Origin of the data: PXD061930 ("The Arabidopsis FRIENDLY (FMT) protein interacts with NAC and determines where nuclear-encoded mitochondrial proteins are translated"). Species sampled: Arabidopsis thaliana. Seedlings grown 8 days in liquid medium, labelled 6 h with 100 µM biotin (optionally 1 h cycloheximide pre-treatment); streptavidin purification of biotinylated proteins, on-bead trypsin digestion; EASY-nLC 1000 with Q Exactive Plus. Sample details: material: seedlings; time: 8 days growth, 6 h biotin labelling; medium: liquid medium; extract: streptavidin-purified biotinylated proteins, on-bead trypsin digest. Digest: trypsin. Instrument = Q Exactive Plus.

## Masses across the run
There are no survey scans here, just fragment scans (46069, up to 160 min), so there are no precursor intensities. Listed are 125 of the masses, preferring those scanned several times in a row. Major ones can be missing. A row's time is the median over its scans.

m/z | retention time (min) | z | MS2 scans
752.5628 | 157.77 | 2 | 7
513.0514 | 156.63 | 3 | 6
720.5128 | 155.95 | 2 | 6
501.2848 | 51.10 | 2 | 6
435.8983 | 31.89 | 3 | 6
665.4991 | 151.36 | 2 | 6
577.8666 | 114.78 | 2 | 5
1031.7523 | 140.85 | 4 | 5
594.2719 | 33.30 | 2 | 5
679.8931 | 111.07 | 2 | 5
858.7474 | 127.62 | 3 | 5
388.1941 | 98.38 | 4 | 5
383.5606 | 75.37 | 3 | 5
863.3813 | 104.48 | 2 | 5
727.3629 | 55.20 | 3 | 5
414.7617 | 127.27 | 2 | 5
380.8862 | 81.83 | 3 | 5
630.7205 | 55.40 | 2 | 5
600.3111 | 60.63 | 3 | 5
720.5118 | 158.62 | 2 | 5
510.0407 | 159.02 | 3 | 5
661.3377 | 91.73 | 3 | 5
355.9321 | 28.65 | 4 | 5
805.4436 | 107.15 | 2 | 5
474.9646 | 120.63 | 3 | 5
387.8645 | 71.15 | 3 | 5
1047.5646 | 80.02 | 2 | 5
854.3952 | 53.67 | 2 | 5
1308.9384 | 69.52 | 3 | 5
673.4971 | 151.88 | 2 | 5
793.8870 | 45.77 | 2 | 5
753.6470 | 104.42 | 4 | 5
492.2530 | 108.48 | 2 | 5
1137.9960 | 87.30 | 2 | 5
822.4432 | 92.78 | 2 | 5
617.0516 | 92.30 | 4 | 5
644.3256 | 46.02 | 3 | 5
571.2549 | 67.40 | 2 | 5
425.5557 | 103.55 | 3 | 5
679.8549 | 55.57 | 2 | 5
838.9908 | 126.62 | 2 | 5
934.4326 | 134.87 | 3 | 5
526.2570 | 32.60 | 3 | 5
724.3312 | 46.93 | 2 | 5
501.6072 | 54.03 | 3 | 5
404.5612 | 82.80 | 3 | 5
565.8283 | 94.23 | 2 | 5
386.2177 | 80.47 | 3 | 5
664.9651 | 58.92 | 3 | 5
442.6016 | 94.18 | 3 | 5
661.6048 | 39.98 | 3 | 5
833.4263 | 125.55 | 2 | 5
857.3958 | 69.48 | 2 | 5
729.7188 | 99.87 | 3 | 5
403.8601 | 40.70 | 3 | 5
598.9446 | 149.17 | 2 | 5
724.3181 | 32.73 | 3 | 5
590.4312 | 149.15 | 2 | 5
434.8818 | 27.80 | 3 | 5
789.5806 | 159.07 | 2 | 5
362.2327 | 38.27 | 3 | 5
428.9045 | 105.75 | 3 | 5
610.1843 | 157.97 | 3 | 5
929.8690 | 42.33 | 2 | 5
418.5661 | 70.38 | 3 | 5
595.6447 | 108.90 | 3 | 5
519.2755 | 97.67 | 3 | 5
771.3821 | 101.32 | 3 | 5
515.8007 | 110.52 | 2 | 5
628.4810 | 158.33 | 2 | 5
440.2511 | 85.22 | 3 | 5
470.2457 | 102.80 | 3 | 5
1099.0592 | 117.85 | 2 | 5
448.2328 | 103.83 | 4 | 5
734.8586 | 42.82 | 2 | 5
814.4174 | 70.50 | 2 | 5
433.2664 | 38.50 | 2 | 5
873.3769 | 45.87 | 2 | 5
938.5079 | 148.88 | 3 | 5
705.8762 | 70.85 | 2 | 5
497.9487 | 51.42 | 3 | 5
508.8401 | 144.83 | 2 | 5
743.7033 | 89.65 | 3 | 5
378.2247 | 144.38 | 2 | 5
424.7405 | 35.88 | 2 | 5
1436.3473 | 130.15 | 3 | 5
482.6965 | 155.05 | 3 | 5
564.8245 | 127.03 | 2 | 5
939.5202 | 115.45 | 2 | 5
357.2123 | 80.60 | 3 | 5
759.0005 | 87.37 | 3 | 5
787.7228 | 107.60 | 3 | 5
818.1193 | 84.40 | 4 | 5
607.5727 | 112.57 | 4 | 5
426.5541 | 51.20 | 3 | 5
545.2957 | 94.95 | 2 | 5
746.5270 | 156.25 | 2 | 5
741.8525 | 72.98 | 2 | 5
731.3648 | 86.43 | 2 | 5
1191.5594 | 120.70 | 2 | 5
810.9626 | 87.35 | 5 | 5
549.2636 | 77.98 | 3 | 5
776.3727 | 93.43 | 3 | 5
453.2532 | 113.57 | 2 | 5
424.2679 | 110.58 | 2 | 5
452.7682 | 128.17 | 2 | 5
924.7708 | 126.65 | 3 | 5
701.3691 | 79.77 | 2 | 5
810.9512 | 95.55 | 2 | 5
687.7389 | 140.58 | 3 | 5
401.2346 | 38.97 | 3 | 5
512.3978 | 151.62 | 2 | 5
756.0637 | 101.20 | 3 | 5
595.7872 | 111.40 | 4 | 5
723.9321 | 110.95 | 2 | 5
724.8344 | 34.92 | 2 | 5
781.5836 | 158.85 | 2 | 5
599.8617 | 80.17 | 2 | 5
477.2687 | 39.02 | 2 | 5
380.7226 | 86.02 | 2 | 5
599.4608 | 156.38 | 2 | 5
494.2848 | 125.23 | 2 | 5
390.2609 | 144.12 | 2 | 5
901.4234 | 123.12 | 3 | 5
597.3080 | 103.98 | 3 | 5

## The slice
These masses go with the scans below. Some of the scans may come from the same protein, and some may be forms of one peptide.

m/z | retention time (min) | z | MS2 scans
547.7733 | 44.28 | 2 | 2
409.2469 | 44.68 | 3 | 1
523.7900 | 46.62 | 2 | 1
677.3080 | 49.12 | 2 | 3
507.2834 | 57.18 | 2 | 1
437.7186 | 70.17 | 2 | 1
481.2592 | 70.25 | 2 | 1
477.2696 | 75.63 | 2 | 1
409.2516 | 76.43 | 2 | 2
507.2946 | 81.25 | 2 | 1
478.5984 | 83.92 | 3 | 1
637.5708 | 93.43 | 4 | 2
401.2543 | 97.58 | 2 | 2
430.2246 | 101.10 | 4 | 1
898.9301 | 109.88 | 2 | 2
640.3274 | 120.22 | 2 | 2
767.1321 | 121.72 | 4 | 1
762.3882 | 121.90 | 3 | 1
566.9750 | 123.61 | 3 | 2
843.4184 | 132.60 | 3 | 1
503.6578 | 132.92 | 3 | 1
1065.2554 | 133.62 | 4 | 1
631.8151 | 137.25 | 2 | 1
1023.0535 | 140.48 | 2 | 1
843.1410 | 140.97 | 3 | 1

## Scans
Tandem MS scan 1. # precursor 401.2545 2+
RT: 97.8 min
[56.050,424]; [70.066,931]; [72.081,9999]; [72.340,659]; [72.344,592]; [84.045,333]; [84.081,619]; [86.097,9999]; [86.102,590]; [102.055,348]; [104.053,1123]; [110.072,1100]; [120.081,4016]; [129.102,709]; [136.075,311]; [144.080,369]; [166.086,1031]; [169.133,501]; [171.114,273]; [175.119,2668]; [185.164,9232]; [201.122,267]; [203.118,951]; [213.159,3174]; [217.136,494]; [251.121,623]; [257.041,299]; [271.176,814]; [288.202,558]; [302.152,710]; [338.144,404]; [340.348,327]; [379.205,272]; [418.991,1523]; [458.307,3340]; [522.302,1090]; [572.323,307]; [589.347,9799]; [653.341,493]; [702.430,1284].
Assigned peaks:
175.119,y1
288.202,y2
458.307,y4
589.347,y5
702.430,y6
213.159,b2
271.176,y2-NH3
572.323,y5-NH3
185.164,a2
171.114,int GL
302.152,int LMG
72.081,Imm-V
86.097,Imm-L/I
104.053,Imm-M
Call: VLMGLLR
Conf.: 0.95

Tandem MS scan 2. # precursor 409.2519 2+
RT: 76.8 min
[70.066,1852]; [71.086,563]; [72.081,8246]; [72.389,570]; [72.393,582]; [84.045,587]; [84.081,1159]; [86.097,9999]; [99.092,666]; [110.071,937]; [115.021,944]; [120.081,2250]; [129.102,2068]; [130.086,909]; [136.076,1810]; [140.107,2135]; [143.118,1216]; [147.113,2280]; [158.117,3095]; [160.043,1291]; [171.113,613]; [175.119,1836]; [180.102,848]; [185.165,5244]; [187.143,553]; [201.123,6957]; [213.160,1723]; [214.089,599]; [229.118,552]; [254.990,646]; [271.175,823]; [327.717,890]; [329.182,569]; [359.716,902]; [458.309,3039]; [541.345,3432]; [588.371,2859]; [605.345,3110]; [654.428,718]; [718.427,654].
Against scan 1, this peptide measures about 15.99 Da heavier. The peaks in common include scan 1's b2, y1 and y4. Shifted by that mass: scan 1's y5 to 605.345, y6 to 718.427.
Assigned peaks:
175.119,y1
458.309,y4
605.345,y5
718.427,y6
359.716,y6²⁺
213.160,b2
271.175,y2-NH3
541.345,y5-CH4SO
654.428,y6-CH4SO
327.717,y6-CH4SO²⁺
185.165,a2
143.118,int GL-CO
171.113,int GL
72.081,Imm-V
86.097,Imm-L/I
Call: VLM(ox)GLLR
Conf.: 0.99

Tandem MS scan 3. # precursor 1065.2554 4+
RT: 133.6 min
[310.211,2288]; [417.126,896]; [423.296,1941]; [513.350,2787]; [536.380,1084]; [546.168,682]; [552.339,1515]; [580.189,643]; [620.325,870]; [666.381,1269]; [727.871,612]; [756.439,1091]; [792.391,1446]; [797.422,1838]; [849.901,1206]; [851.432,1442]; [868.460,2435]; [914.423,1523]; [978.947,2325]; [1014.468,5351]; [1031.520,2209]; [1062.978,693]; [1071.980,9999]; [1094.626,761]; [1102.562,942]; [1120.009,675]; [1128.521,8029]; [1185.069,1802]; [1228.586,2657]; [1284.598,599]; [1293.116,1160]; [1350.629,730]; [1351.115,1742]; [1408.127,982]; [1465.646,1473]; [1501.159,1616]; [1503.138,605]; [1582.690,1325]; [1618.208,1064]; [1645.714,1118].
Assigned peaks:
513.350,y4
756.439,y6
620.325,y10²⁺
727.871,y12²⁺
792.391,y13²⁺
849.901,y14²⁺
914.423,y15²⁺
978.947,y16²⁺
1014.468,y17²⁺
1071.980,y18²⁺
1128.521,y19²⁺
1185.069,y20²⁺
1228.586,y21²⁺
1408.127,y24²⁺
1465.646,y25²⁺
1501.159,y26²⁺
1582.690,y27²⁺
1618.208,y28²⁺
423.296,b4
536.380,b5
1094.626,b10
1062.978,y18-H2O²⁺
1120.009,y19-NH3²⁺
1284.598,y22-NH3²⁺
310.211,int IPV
417.126,int ADDD
552.339,int PVLLE
666.381,int PVLLEN
Call: LIPVLLENMAYADDDESLLDAEEDESQPDRDQDLKPR
Conf.: 0.99

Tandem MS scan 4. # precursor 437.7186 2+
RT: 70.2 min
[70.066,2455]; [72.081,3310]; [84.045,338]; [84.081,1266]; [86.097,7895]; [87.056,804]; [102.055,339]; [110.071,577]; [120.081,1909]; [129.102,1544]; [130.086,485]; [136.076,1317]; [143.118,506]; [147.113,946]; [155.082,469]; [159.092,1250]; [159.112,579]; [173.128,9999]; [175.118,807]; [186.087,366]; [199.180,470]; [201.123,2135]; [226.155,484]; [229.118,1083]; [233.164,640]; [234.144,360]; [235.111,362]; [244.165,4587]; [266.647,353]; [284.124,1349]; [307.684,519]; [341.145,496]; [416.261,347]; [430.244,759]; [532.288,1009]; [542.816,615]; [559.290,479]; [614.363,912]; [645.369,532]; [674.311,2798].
Assigned peaks:
147.113,y1
244.165,y2
430.244,y3
559.290,y4
674.311,y5
201.123,b2
129.102,y1-H2O
130.086,y1-NH3
226.155,y2-H2O
173.128,a2
229.118,int LD
70.066,Imm-P
84.045,Imm-E-H2O
84.081,Imm-K-NH3
86.097,Imm-L/I
102.055,Imm-E
159.092,Imm-W
Call: SLDEWPK
Conf.: 0.99

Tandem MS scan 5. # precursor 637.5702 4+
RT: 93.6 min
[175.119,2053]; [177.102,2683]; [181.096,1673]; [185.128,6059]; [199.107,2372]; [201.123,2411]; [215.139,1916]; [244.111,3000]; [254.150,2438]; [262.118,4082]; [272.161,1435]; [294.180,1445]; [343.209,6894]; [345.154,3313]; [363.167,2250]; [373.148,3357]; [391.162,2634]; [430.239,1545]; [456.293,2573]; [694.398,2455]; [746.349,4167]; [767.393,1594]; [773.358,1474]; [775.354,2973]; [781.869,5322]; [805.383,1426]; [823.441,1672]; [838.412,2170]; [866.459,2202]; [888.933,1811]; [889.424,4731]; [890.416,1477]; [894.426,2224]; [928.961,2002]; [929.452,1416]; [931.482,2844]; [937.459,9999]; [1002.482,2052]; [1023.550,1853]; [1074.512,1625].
Assigned peaks:
175.119,y1
343.209,y3
456.293,y4
694.398,y6
823.441,y7
746.349,y13²⁺
781.869,y14²⁺
838.412,y15²⁺
888.933,y16²⁺
937.459,y17²⁺
185.128,b2
773.358,y14-NH3²⁺
181.096,int PT-H2O
199.107,int PT
215.139,int TL
254.150,int LAS-H2O
262.118,int GGF
272.161,int LAS
391.162,int EGGF
Call: AIEGGFVPTLASSNNEHETHLPAR
Conf.: 0.90

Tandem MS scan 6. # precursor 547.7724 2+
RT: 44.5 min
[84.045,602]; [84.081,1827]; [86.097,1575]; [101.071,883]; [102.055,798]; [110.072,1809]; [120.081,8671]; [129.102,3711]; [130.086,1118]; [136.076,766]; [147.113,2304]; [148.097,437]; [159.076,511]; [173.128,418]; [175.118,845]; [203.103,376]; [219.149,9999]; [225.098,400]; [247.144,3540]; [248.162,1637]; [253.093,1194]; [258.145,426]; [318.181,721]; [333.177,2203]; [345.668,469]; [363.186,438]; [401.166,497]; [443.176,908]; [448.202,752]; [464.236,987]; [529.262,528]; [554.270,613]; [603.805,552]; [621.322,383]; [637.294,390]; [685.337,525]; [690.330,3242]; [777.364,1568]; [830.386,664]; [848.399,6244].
Assigned peaks:
147.113,y1
248.162,y2
363.186,y3
464.236,y4
690.330,y6
345.668,y6²⁺
777.364,y7
848.399,y8
247.144,b2
318.181,b3
129.102,y1-H2O
130.086,y1-NH3
830.386,y8-H2O
219.149,a2
159.076,int AS
258.145,int VAS
443.176,int PETD
84.045,Imm-E-H2O
84.081,Imm-K-NH3
102.055,Imm-E
120.081,Imm-F
Call: FVASPETDTK
Conf.: 0.99

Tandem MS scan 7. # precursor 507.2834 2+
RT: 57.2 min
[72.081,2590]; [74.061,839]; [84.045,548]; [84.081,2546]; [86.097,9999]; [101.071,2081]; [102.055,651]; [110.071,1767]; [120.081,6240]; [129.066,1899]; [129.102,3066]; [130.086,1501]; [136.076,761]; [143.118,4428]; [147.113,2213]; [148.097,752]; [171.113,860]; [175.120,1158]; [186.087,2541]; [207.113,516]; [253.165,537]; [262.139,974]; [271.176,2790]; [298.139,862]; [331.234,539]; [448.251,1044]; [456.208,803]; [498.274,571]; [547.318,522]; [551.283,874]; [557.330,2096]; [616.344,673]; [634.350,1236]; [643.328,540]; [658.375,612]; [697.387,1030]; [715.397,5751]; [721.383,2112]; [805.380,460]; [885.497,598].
Assigned peaks:
147.113,y1
331.234,y3
557.330,y5
658.375,y6
715.397,y7
885.497,y9
129.066,b2
186.087,b3
129.102,y1-H2O
130.086,y1-NH3
697.387,y7-H2O
101.071,a2
498.274,precursor-H2O²⁺
143.118,int GI-CO
171.113,int GI
298.139,int PEA
74.061,Imm-T
84.045,Imm-E-H2O
84.081,Imm-K-NH3
86.097,Imm-L/I
102.055,Imm-E
Call: GAGIGTPEAIK
Conf.: 0.99

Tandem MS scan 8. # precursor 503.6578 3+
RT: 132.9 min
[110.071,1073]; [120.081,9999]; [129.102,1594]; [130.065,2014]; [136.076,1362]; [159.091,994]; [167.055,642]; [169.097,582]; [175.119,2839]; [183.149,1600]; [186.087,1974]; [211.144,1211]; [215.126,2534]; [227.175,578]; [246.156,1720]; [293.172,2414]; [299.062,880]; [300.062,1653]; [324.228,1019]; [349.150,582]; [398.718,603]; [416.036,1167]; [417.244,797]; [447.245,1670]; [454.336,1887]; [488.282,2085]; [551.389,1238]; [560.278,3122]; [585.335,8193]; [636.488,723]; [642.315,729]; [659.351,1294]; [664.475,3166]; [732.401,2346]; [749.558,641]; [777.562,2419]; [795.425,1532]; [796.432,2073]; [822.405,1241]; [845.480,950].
Assigned peaks:
175.119,y1
417.244,y3
488.282,y4
585.335,y5
293.172,y5²⁺
732.401,y6
845.480,y7
454.336,b4
551.389,b5
664.475,b6
777.562,b7
211.144,b2-NH3
324.228,b3-NH3
169.097,int PA
227.175,int IL
120.081,Imm-F
Call: KVILPIIFPALER
Conf.: 0.99

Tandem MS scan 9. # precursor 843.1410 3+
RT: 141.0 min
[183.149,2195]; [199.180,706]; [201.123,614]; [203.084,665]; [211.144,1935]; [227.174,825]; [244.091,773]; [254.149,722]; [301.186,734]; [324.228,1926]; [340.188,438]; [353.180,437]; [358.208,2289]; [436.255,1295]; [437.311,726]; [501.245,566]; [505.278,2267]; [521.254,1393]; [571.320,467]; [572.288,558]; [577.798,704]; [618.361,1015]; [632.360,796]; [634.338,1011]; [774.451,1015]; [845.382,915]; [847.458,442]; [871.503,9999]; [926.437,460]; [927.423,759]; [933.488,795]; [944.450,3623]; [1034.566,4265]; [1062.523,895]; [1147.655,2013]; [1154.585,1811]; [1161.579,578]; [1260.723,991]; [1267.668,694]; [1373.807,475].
Assigned peaks:
301.186,y3
358.208,y4
505.278,y5
618.361,y6
774.451,y8
871.503,y9
436.255,y9²⁺
1034.566,y10
1147.655,y11
1260.723,y12
1373.807,y13
203.084,b2
501.245,b5
572.288,b6
845.382,b9
944.450,b10
1154.585,b12
1267.668,b13
926.437,b10-H2O
927.423,b10-NH3
183.149,int PI-CO
199.180,int II-CO
211.144,int PI
227.174,int II
254.149,int GVP
324.228,int PII
437.311,int PIIL
571.320,int PGVIFG
Call: MALNAASEGVPIILLYPGVIFGPGK
Conf.: 0.99

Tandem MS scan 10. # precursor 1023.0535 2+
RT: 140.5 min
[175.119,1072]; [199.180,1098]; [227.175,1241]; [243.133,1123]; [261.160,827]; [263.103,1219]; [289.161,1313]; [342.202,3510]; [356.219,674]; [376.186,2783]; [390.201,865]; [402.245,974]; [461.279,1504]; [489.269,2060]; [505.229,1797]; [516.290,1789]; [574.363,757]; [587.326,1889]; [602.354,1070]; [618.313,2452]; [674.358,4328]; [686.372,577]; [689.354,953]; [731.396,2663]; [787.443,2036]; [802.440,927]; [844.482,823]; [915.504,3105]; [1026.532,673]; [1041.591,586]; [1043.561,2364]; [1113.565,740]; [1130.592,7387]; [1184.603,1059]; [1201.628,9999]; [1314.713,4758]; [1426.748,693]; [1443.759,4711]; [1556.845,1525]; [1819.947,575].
Assigned peaks:
175.119,y1
289.161,y2
402.245,y3
516.290,y4
587.326,y5
674.358,y6
787.443,y7
1043.561,y9
1201.628,y11
1314.713,y12
1443.759,y13
1556.845,y14
227.175,b2
342.202,b3
489.269,b4
602.354,b5
731.396,b6
844.482,b7
1026.532,y9-NH3
1184.603,y11-NH3
199.180,a2
461.279,a4
574.363,a5
243.133,int LE
261.160,int FL
263.103,int DF
356.219,int LEI
376.186,int LDF
390.201,int FLE
505.229,int DFLE
Call: LLDFLEIASQQLSANLNR
Conf.: 0.99

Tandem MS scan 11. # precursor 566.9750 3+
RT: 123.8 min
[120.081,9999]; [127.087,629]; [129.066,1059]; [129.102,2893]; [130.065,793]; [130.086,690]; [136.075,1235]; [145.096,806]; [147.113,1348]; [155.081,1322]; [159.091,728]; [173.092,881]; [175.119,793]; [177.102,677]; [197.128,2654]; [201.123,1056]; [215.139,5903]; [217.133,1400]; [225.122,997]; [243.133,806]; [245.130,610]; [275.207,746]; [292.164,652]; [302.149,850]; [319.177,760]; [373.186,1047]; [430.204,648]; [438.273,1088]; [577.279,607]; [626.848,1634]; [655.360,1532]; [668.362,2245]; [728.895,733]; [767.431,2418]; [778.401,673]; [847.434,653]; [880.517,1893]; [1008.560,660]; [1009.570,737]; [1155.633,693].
Assigned peaks:
147.113,y1
275.207,y2
438.273,y3
668.362,y5
767.431,y6
880.517,y7
1008.560,y8
1155.633,y9
626.848,y10²⁺
655.360,y11²⁺
728.895,y12²⁺
243.133,b2
129.102,y1-H2O
130.086,y1-NH3
225.122,b2-H2O
215.139,a2
127.087,int GP-CO
155.081,int GP
201.123,int VT
217.133,int PF-CO
245.130,int PF
292.164,int YK
302.149,int FGP
373.186,int PFQ
120.081,Imm-F
136.075,Imm-Y
1009.570,y8+i
Call: EIFGPFQIVTEYKK
Conf.: 0.99

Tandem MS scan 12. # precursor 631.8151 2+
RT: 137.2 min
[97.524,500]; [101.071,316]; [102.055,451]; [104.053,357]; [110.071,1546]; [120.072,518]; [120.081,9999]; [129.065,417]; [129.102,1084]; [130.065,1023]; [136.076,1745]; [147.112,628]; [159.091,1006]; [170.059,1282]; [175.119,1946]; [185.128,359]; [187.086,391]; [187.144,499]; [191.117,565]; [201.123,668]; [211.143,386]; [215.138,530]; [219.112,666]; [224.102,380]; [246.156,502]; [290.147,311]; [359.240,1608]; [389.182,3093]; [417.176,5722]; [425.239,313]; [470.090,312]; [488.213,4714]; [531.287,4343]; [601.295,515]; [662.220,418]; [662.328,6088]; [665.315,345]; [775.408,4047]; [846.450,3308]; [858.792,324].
Assigned peaks:
175.119,y1
246.156,y2
359.240,y3
531.287,y5
662.328,y6
775.408,y7
846.450,y8
417.176,b4
488.213,b5
601.295,b6
389.182,a4
185.128,int AL
191.117,int AF-CO
219.112,int AF
290.147,int AFA
101.071,Imm-Q
104.053,Imm-M
120.081,Imm-F
Call: (pyro)-QSAFALMGDLAR
Conf.: 0.99

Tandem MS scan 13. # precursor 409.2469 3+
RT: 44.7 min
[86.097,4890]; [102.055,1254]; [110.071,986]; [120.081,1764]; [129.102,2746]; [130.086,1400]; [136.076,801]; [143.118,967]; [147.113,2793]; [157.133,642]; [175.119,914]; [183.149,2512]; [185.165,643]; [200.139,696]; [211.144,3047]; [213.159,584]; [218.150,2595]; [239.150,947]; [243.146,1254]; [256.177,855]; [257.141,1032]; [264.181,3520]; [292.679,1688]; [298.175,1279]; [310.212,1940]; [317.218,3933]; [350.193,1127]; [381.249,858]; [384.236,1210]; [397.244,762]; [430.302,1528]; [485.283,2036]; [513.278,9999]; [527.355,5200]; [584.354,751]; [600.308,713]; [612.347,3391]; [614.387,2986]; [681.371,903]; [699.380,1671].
Assigned peaks:
147.113,y1
218.150,y2
317.218,y3
430.302,y4
527.355,y5
264.181,y5²⁺
614.387,y6
256.177,b2
384.236,b3
513.278,b4
257.141,b4²⁺
612.347,b5
699.380,b6
350.193,b6²⁺
129.102,y1-H2O
130.086,y1-NH3
200.139,y2-H2O
239.150,b2-NH3
120.081,b2-NH3²⁺
681.371,b6-H2O
485.283,a4
584.354,a5
183.149,int PI-CO
185.165,int IV-CO
211.144,int PI
213.159,int IV
298.175,int SPI
310.212,int PIV
381.249,int PIVA
397.244,int VSPI
86.097,Imm-L/I
102.055,Imm-E
Call: VRQEVSPIVAK
Conf.: 0.99

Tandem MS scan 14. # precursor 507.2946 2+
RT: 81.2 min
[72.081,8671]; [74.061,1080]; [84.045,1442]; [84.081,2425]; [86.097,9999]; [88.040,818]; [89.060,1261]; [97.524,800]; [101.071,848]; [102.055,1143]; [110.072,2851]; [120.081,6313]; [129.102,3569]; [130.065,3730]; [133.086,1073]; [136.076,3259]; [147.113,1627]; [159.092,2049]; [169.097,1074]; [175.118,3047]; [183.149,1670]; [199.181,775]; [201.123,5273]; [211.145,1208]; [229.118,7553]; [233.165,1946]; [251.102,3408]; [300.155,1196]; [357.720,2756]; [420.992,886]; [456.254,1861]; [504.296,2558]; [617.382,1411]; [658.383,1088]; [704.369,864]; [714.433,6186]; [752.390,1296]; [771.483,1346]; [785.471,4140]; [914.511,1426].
Assigned peaks:
175.118,y1
504.296,y4
617.382,y5
714.433,y6
357.720,y6²⁺
785.471,y7
914.511,y8
229.118,b2
300.155,b3
201.123,a2
169.097,int AP
183.149,int PI-CO
211.145,int PI
72.081,Imm-V
84.045,Imm-E-H2O
86.097,Imm-L/I
102.055,Imm-E
Call: VEAPIMVVR
Conf.: 0.99

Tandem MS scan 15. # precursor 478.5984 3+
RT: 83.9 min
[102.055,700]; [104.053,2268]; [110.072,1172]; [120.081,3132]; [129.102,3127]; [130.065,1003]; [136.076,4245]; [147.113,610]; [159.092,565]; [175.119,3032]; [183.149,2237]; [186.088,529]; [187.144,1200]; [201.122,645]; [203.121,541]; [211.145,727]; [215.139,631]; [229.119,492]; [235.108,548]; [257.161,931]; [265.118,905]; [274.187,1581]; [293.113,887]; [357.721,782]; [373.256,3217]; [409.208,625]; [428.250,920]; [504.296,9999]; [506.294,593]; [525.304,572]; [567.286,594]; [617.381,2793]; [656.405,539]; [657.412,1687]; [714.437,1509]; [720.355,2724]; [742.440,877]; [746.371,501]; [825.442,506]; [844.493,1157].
Against scan 14, this peptide measures about 420.20 Da heavier. The peaks in common include scan 14's y1, y4, y5, y6 and y6²⁺. Shifted by that mass: that scan's b3 to 720.355 (b6 here).
Assigned peaks:
175.119,y1
274.187,y2
373.256,y3
504.296,y4
617.381,y5
714.437,y6
357.721,y6²⁺
293.113,b2
720.355,b6
409.208,b7²⁺
257.161,y2-NH3
265.118,a2
183.149,int PI-CO
201.122,int VE-CO
211.145,int PI
229.119,int VE
428.250,int KVEA
102.055,Imm-E
104.053,Imm-M
136.076,Imm-Y
Call: YEKVEAPIMVVR
Conf.: 0.99

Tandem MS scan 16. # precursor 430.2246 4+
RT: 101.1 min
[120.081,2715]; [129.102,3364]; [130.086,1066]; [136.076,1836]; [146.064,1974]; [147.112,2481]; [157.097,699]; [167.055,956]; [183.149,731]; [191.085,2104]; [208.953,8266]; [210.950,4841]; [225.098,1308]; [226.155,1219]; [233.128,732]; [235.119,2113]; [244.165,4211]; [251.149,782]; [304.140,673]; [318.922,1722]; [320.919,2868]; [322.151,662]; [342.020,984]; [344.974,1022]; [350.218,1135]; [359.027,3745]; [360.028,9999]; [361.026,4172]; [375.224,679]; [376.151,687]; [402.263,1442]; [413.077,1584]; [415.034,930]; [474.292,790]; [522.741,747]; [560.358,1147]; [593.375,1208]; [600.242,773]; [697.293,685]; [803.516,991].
Assigned peaks:
147.112,y1
244.165,y2
593.375,y5
803.516,y7
402.263,y7²⁺
129.102,y1-H2O
130.086,y1-NH3
226.155,y2-H2O
191.085,a2
136.076,Imm-Y
Call: MSPHSPYDPLHLVPK
Conf.: 0.90

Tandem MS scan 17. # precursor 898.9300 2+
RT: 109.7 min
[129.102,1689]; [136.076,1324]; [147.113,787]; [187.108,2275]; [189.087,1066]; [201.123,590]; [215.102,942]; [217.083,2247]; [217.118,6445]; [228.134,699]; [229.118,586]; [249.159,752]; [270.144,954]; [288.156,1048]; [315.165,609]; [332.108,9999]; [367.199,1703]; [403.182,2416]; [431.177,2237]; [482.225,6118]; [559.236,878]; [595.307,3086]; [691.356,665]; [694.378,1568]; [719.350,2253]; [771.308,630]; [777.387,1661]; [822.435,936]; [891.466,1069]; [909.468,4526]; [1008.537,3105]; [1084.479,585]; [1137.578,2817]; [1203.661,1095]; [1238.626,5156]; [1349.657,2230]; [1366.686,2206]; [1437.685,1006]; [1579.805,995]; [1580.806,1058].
Assigned peaks:
147.113,y1
367.199,y3
482.225,y4
595.307,y5
694.378,y6
822.435,y7
909.468,y8
1008.537,y9
1137.578,y10
1238.626,y11
1366.686,y12
217.083,b2
332.108,b3
431.177,b4
559.236,b5
129.102,y1-H2O
1349.657,y12-NH3
189.087,a2
403.182,a4
187.108,int VS
201.123,int EV-CO
215.102,int DV
228.134,int VQ
229.118,int EV
315.165,int VSQ
136.076,Imm-Y
Call: SEDVQTEVSQVLN(deam)GYK
Conf.: 0.99

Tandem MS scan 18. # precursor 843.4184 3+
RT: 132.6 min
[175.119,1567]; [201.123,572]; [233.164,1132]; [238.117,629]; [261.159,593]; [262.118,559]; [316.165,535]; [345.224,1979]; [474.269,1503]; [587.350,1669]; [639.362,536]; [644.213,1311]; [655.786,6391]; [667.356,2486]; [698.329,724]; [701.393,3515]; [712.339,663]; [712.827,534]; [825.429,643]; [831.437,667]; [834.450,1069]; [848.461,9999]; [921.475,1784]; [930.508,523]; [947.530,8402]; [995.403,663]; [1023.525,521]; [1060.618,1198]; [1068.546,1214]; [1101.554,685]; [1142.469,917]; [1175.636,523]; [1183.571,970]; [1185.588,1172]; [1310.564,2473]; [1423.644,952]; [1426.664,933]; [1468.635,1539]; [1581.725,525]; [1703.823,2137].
Assigned peaks:
175.119,y1
345.224,y3
474.269,y4
587.350,y5
701.393,y6
848.461,y7
947.530,y8
1060.618,y9
1175.636,y10
1703.823,y15
1185.588,y21²⁺
825.429,b8
1468.635,b14
1581.725,b15
831.437,y7-NH3
930.508,y8-NH3
238.117,b3-H2O
262.118,int FN
316.165,int PAF
644.213,int PDDSND
667.356,int PAFTLH
Call: GTPAFTLHPDDSNDIVFNLEGIR
Conf.: 0.98

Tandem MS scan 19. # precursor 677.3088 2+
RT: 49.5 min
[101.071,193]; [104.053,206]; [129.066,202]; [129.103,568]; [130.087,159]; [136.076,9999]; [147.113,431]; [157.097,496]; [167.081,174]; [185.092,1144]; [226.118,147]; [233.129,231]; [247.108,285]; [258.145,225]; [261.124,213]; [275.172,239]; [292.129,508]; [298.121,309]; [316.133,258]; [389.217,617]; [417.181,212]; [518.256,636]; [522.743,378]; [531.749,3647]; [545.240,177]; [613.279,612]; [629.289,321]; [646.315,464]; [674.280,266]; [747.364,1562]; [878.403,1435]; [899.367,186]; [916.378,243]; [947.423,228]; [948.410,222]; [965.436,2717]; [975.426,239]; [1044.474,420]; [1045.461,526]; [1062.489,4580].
Assigned peaks:
147.113,y1
275.172,y2
389.217,y3
518.256,y4
646.315,y5
747.364,y6
878.403,y7
965.436,y8
1062.489,y9
531.749,y9²⁺
613.279,y10²⁺
129.066,b2
292.129,b3
129.103,y1-H2O
130.087,y1-NH3
258.145,y2-NH3
629.289,y5-NH3
947.423,y8-H2O
948.410,y8-NH3
1044.474,y9-H2O
1045.461,y9-NH3
522.743,y9-H2O²⁺
101.071,a2
157.097,int PS-CO
167.081,int PS-H2O
185.092,int PS
233.129,int YP-CO
261.124,int YP
298.121,int PSM-H2O
316.133,int PSM
417.181,int PSMT
545.240,int PSMTQ
674.280,int PSMTQE
104.053,Imm-M
136.076,Imm-Y
Call: GAYPSMTQENQK
Conf.: 0.99

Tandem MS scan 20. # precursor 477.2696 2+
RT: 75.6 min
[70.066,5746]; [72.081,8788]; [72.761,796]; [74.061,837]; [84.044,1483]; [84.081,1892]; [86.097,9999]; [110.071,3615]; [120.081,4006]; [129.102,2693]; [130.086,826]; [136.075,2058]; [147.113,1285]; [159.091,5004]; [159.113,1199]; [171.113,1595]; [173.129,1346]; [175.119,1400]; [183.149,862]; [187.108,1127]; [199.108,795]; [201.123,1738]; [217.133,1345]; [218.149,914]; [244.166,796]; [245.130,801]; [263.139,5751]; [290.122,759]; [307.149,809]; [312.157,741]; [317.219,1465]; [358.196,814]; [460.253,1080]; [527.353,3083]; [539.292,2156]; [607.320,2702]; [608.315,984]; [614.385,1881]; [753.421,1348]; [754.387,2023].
Compared with scan 13, this peptide measures about 272.19 Da lighter. The peaks in common include scan 13's y1, y2, y3, y5 and y6.
Assigned peaks:
147.113,y1
218.149,y2
317.219,y3
527.353,y5
614.385,y6
129.102,y1-H2O
130.086,y1-NH3
201.123,y2-NH3
84.044,a1
312.157,a3
159.113,int VS-CO
171.113,int VA
187.108,int VS
70.066,Imm-P
72.081,Imm-V
84.081,Imm-K-NH3
86.097,Imm-L/I
Call: (pyro)-QEVSPIVAK
Conf.: 0.99

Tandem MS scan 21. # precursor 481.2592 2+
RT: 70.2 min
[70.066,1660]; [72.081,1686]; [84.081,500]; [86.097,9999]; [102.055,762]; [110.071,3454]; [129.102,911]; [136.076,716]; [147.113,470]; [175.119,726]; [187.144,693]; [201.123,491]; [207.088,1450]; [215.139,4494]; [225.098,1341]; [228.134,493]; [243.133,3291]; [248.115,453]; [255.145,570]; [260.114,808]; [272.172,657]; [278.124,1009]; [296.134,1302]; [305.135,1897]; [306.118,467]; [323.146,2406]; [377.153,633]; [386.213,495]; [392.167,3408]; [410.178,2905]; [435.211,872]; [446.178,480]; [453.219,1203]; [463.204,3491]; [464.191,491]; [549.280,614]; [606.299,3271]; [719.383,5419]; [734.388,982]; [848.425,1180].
Assigned peaks:
175.119,y1
272.172,y2
386.213,y3
549.280,y4
606.299,y5
719.383,y6
848.425,y7
243.133,b2
255.145,y2-NH3
215.139,a2
70.066,Imm-P
86.097,Imm-L/I
102.055,Imm-E
136.076,Imm-Y
Call: LELGYNPR
Conf.: 0.99

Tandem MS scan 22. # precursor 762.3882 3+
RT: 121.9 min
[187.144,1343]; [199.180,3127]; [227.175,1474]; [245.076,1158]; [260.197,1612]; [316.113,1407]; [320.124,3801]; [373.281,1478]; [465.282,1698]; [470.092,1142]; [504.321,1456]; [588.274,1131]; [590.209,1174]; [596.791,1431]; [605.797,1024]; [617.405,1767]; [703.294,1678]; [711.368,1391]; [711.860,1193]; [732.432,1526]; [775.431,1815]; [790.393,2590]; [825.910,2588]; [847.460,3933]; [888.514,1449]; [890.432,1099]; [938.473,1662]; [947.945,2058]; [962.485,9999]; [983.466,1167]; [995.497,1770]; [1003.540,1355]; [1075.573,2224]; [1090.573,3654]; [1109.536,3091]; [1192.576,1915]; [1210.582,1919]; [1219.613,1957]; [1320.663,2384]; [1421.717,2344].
Assigned peaks: -
Call: not identified
Some peaks fit a peptide that may have been co-isolated: GDFADEASATTESDIEETLKR (3+, m/z 762.35): b3 320.124, y6 775.431, y7 888.514, y8 1003.540, y9 1090.573, y10 1219.613, y11 1320.663, y12 1421.717

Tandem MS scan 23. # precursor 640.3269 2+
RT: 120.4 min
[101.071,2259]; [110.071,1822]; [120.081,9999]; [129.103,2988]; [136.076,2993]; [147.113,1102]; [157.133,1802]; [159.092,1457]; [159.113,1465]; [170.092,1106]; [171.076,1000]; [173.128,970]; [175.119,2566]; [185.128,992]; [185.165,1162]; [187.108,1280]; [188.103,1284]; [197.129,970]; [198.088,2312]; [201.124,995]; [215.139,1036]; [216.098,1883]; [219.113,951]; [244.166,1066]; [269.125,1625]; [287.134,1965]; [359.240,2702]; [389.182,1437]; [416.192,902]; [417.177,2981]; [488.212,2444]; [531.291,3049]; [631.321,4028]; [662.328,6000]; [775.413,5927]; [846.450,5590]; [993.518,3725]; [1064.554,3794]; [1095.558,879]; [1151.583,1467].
Against scan 12, this peptide measures about 17.02 Da heavier. Shared peaks include scan 12's y1, y3, y5, y6, y7 and y8.
Assigned peaks:
175.119,y1
359.240,y3
531.291,y5
662.328,y6
775.413,y7
846.450,y8
993.518,y9
1064.554,y10
1151.583,y11
216.098,b2
287.134,b3
198.088,b2-H2O
269.125,b3-H2O
416.192,b4-H2O
417.177,b4-NH3
488.212,b5-NH3
101.071,a1
188.103,a2
631.321,precursor-H2O²⁺
157.133,int AL-CO
185.128,int AL
219.113,int AF
120.081,Imm-F
Call: QSAFALMGDLAR
Conf.: 0.99

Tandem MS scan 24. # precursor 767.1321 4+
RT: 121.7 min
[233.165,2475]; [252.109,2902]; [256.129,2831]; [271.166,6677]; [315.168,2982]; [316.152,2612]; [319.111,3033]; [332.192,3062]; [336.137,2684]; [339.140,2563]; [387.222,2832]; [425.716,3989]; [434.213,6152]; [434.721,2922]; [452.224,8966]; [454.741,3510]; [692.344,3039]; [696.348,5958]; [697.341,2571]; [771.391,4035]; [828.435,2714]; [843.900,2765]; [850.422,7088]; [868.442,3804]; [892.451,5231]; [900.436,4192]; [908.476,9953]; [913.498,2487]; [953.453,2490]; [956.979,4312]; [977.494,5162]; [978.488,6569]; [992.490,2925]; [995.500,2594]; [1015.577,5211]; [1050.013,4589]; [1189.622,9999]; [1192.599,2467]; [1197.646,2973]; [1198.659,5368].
Assigned peaks:
332.192,y3
1189.622,y11
771.391,y15²⁺
892.451,y17²⁺
956.979,y18²⁺
992.490,y19²⁺
1050.013,y20²⁺
252.109,b2
339.140,b3
452.224,b4
696.348,b6
868.442,b8
434.721,b8²⁺
315.168,y3-NH3
434.213,b4-H2O
850.422,b8-H2O
425.716,b8-H2O²⁺
316.152,int TVD
Call: NHSIPFATVDAEELSGAHPAEVQSFVQGK
Conf.: 0.90

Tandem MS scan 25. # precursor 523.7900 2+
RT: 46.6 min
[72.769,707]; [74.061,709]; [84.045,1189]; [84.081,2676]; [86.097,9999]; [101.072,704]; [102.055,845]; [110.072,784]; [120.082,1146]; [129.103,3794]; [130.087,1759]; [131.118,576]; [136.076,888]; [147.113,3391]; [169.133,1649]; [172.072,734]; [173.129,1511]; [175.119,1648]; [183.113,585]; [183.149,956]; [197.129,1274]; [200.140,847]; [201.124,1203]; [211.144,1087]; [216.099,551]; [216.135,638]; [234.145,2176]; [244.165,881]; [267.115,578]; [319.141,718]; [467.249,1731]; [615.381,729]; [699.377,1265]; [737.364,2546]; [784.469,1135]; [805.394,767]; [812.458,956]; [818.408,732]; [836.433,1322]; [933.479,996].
Assigned peaks:
147.113,y1
737.364,y7
836.433,y8
933.479,y9
467.249,y9²⁺
211.144,b2
129.103,y1-H2O
130.087,y1-NH3
183.149,a2
169.133,int PV-CO
173.129,int VT-CO
183.113,int VT-H2O
197.129,int PV
201.124,int VT
74.061,Imm-T
84.045,Imm-E-H2O
84.081,Imm-K-NH3
86.097,Imm-L/I
102.055,Imm-E
Call: LPVTSSVSEK
Conf.: 0.90

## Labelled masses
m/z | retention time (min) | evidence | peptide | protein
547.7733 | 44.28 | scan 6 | FVASPETDTK | B'ETA
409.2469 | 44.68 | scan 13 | VRQEVSPIVAK | TRN1
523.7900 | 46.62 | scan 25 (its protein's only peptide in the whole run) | LPVTSSVSEK | F27K7.2 (rests on one peptide)
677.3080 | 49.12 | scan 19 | GAYPSMTQENQK | TRN1
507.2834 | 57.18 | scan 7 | GAGIGTPEAIK | ALDH12A1
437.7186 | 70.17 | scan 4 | SLDEWPK | MKP1
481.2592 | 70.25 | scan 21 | LELGYNPR | RNA helicase (A0A178US90)
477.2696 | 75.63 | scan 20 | (pyro)-QEVSPIVAK | TRN1
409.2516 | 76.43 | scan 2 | VLM(ox)GLLR | TRN1
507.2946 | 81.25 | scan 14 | VEAPIMVVR | MKP1
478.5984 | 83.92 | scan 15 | YEKVEAPIMVVR | MKP1
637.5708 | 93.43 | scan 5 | AIEGGFVPTLASSNNEHETHLPAR | MKP1
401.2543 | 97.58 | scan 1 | VLMGLLR | TRN1
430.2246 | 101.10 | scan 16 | MSPHSPYDPLHLVPK | MKP1
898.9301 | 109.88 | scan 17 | SEDVQTEVSQVLN(deam)GYK | TRN1
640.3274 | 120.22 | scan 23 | QSAFALMGDLAR | TRN1
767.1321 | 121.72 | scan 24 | NHSIPFATVDAEELSGAHPAEVQSFVQGK | ALDH12A1
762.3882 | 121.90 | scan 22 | unassigned | -
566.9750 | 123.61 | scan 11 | EIFGPFQIVTEYKK | ALDH12A1
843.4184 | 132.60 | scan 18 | GTPAFTLHPDDSNDIVFNLEGIR | MKP1
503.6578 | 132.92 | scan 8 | KVILPIIFPALER | B'ETA (or a close relative)
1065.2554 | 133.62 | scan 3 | LIPVLLENMAYADDDESLLDAEEDESQPDRDQDLKPR | TRN1
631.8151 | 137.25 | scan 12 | (pyro)-QSAFALMGDLAR | TRN1
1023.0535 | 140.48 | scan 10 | LLDFLEIASQQLSANLNR | TRN1
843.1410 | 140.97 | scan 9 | MALNAASEGVPIILLYPGVIFGPGK | RNA helicase (A0A178US90)

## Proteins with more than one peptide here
- Scans 1, 2, 3, 10, 12, 13, 17, 19, 20 and 23: 8 peptides of Transportin-1 (TRN1, Q8H0U4). These scans cover residues 82-93, 307-343, 481-487, 682-693, 703-720, 740-750 and 849-864 of its 891 residues.
- Scans 4, 5, 14, 15, 16 and 18: 6 peptides of Protein-tyrosine-phosphatase MKP1 (MKP1, Q9C5S1). These scans cover residues 89-95, 305-319, 369-380, 426-449 and 603-625 of its 784 residues.
- Scans 6 and 8: 2 peptides of Serine/threonine protein phosphatase 2A 59 kDa regulatory subunit B' eta isoform (B'ETA, Q9LU89). These scans cover residues 212-221 and 432-444 of its 510 residues. 1 of the peptides could also come from a close relative.
- Scans 7, 11 and 24: 3 peptides of Delta-1-pyrroline-5-carboxylate dehydrogenase 12A1, mitochondrial (ALDH12A1, Q8VZC3). These scans cover residues 32-60, 441-454 and 520-530 of its 556 residues.
- Scans 9 and 21: 2 peptides of RNA helicase (AXX17_At4g38160, A0A178US90). These scans cover residues 713-737 and 867-874 of its 895 residues.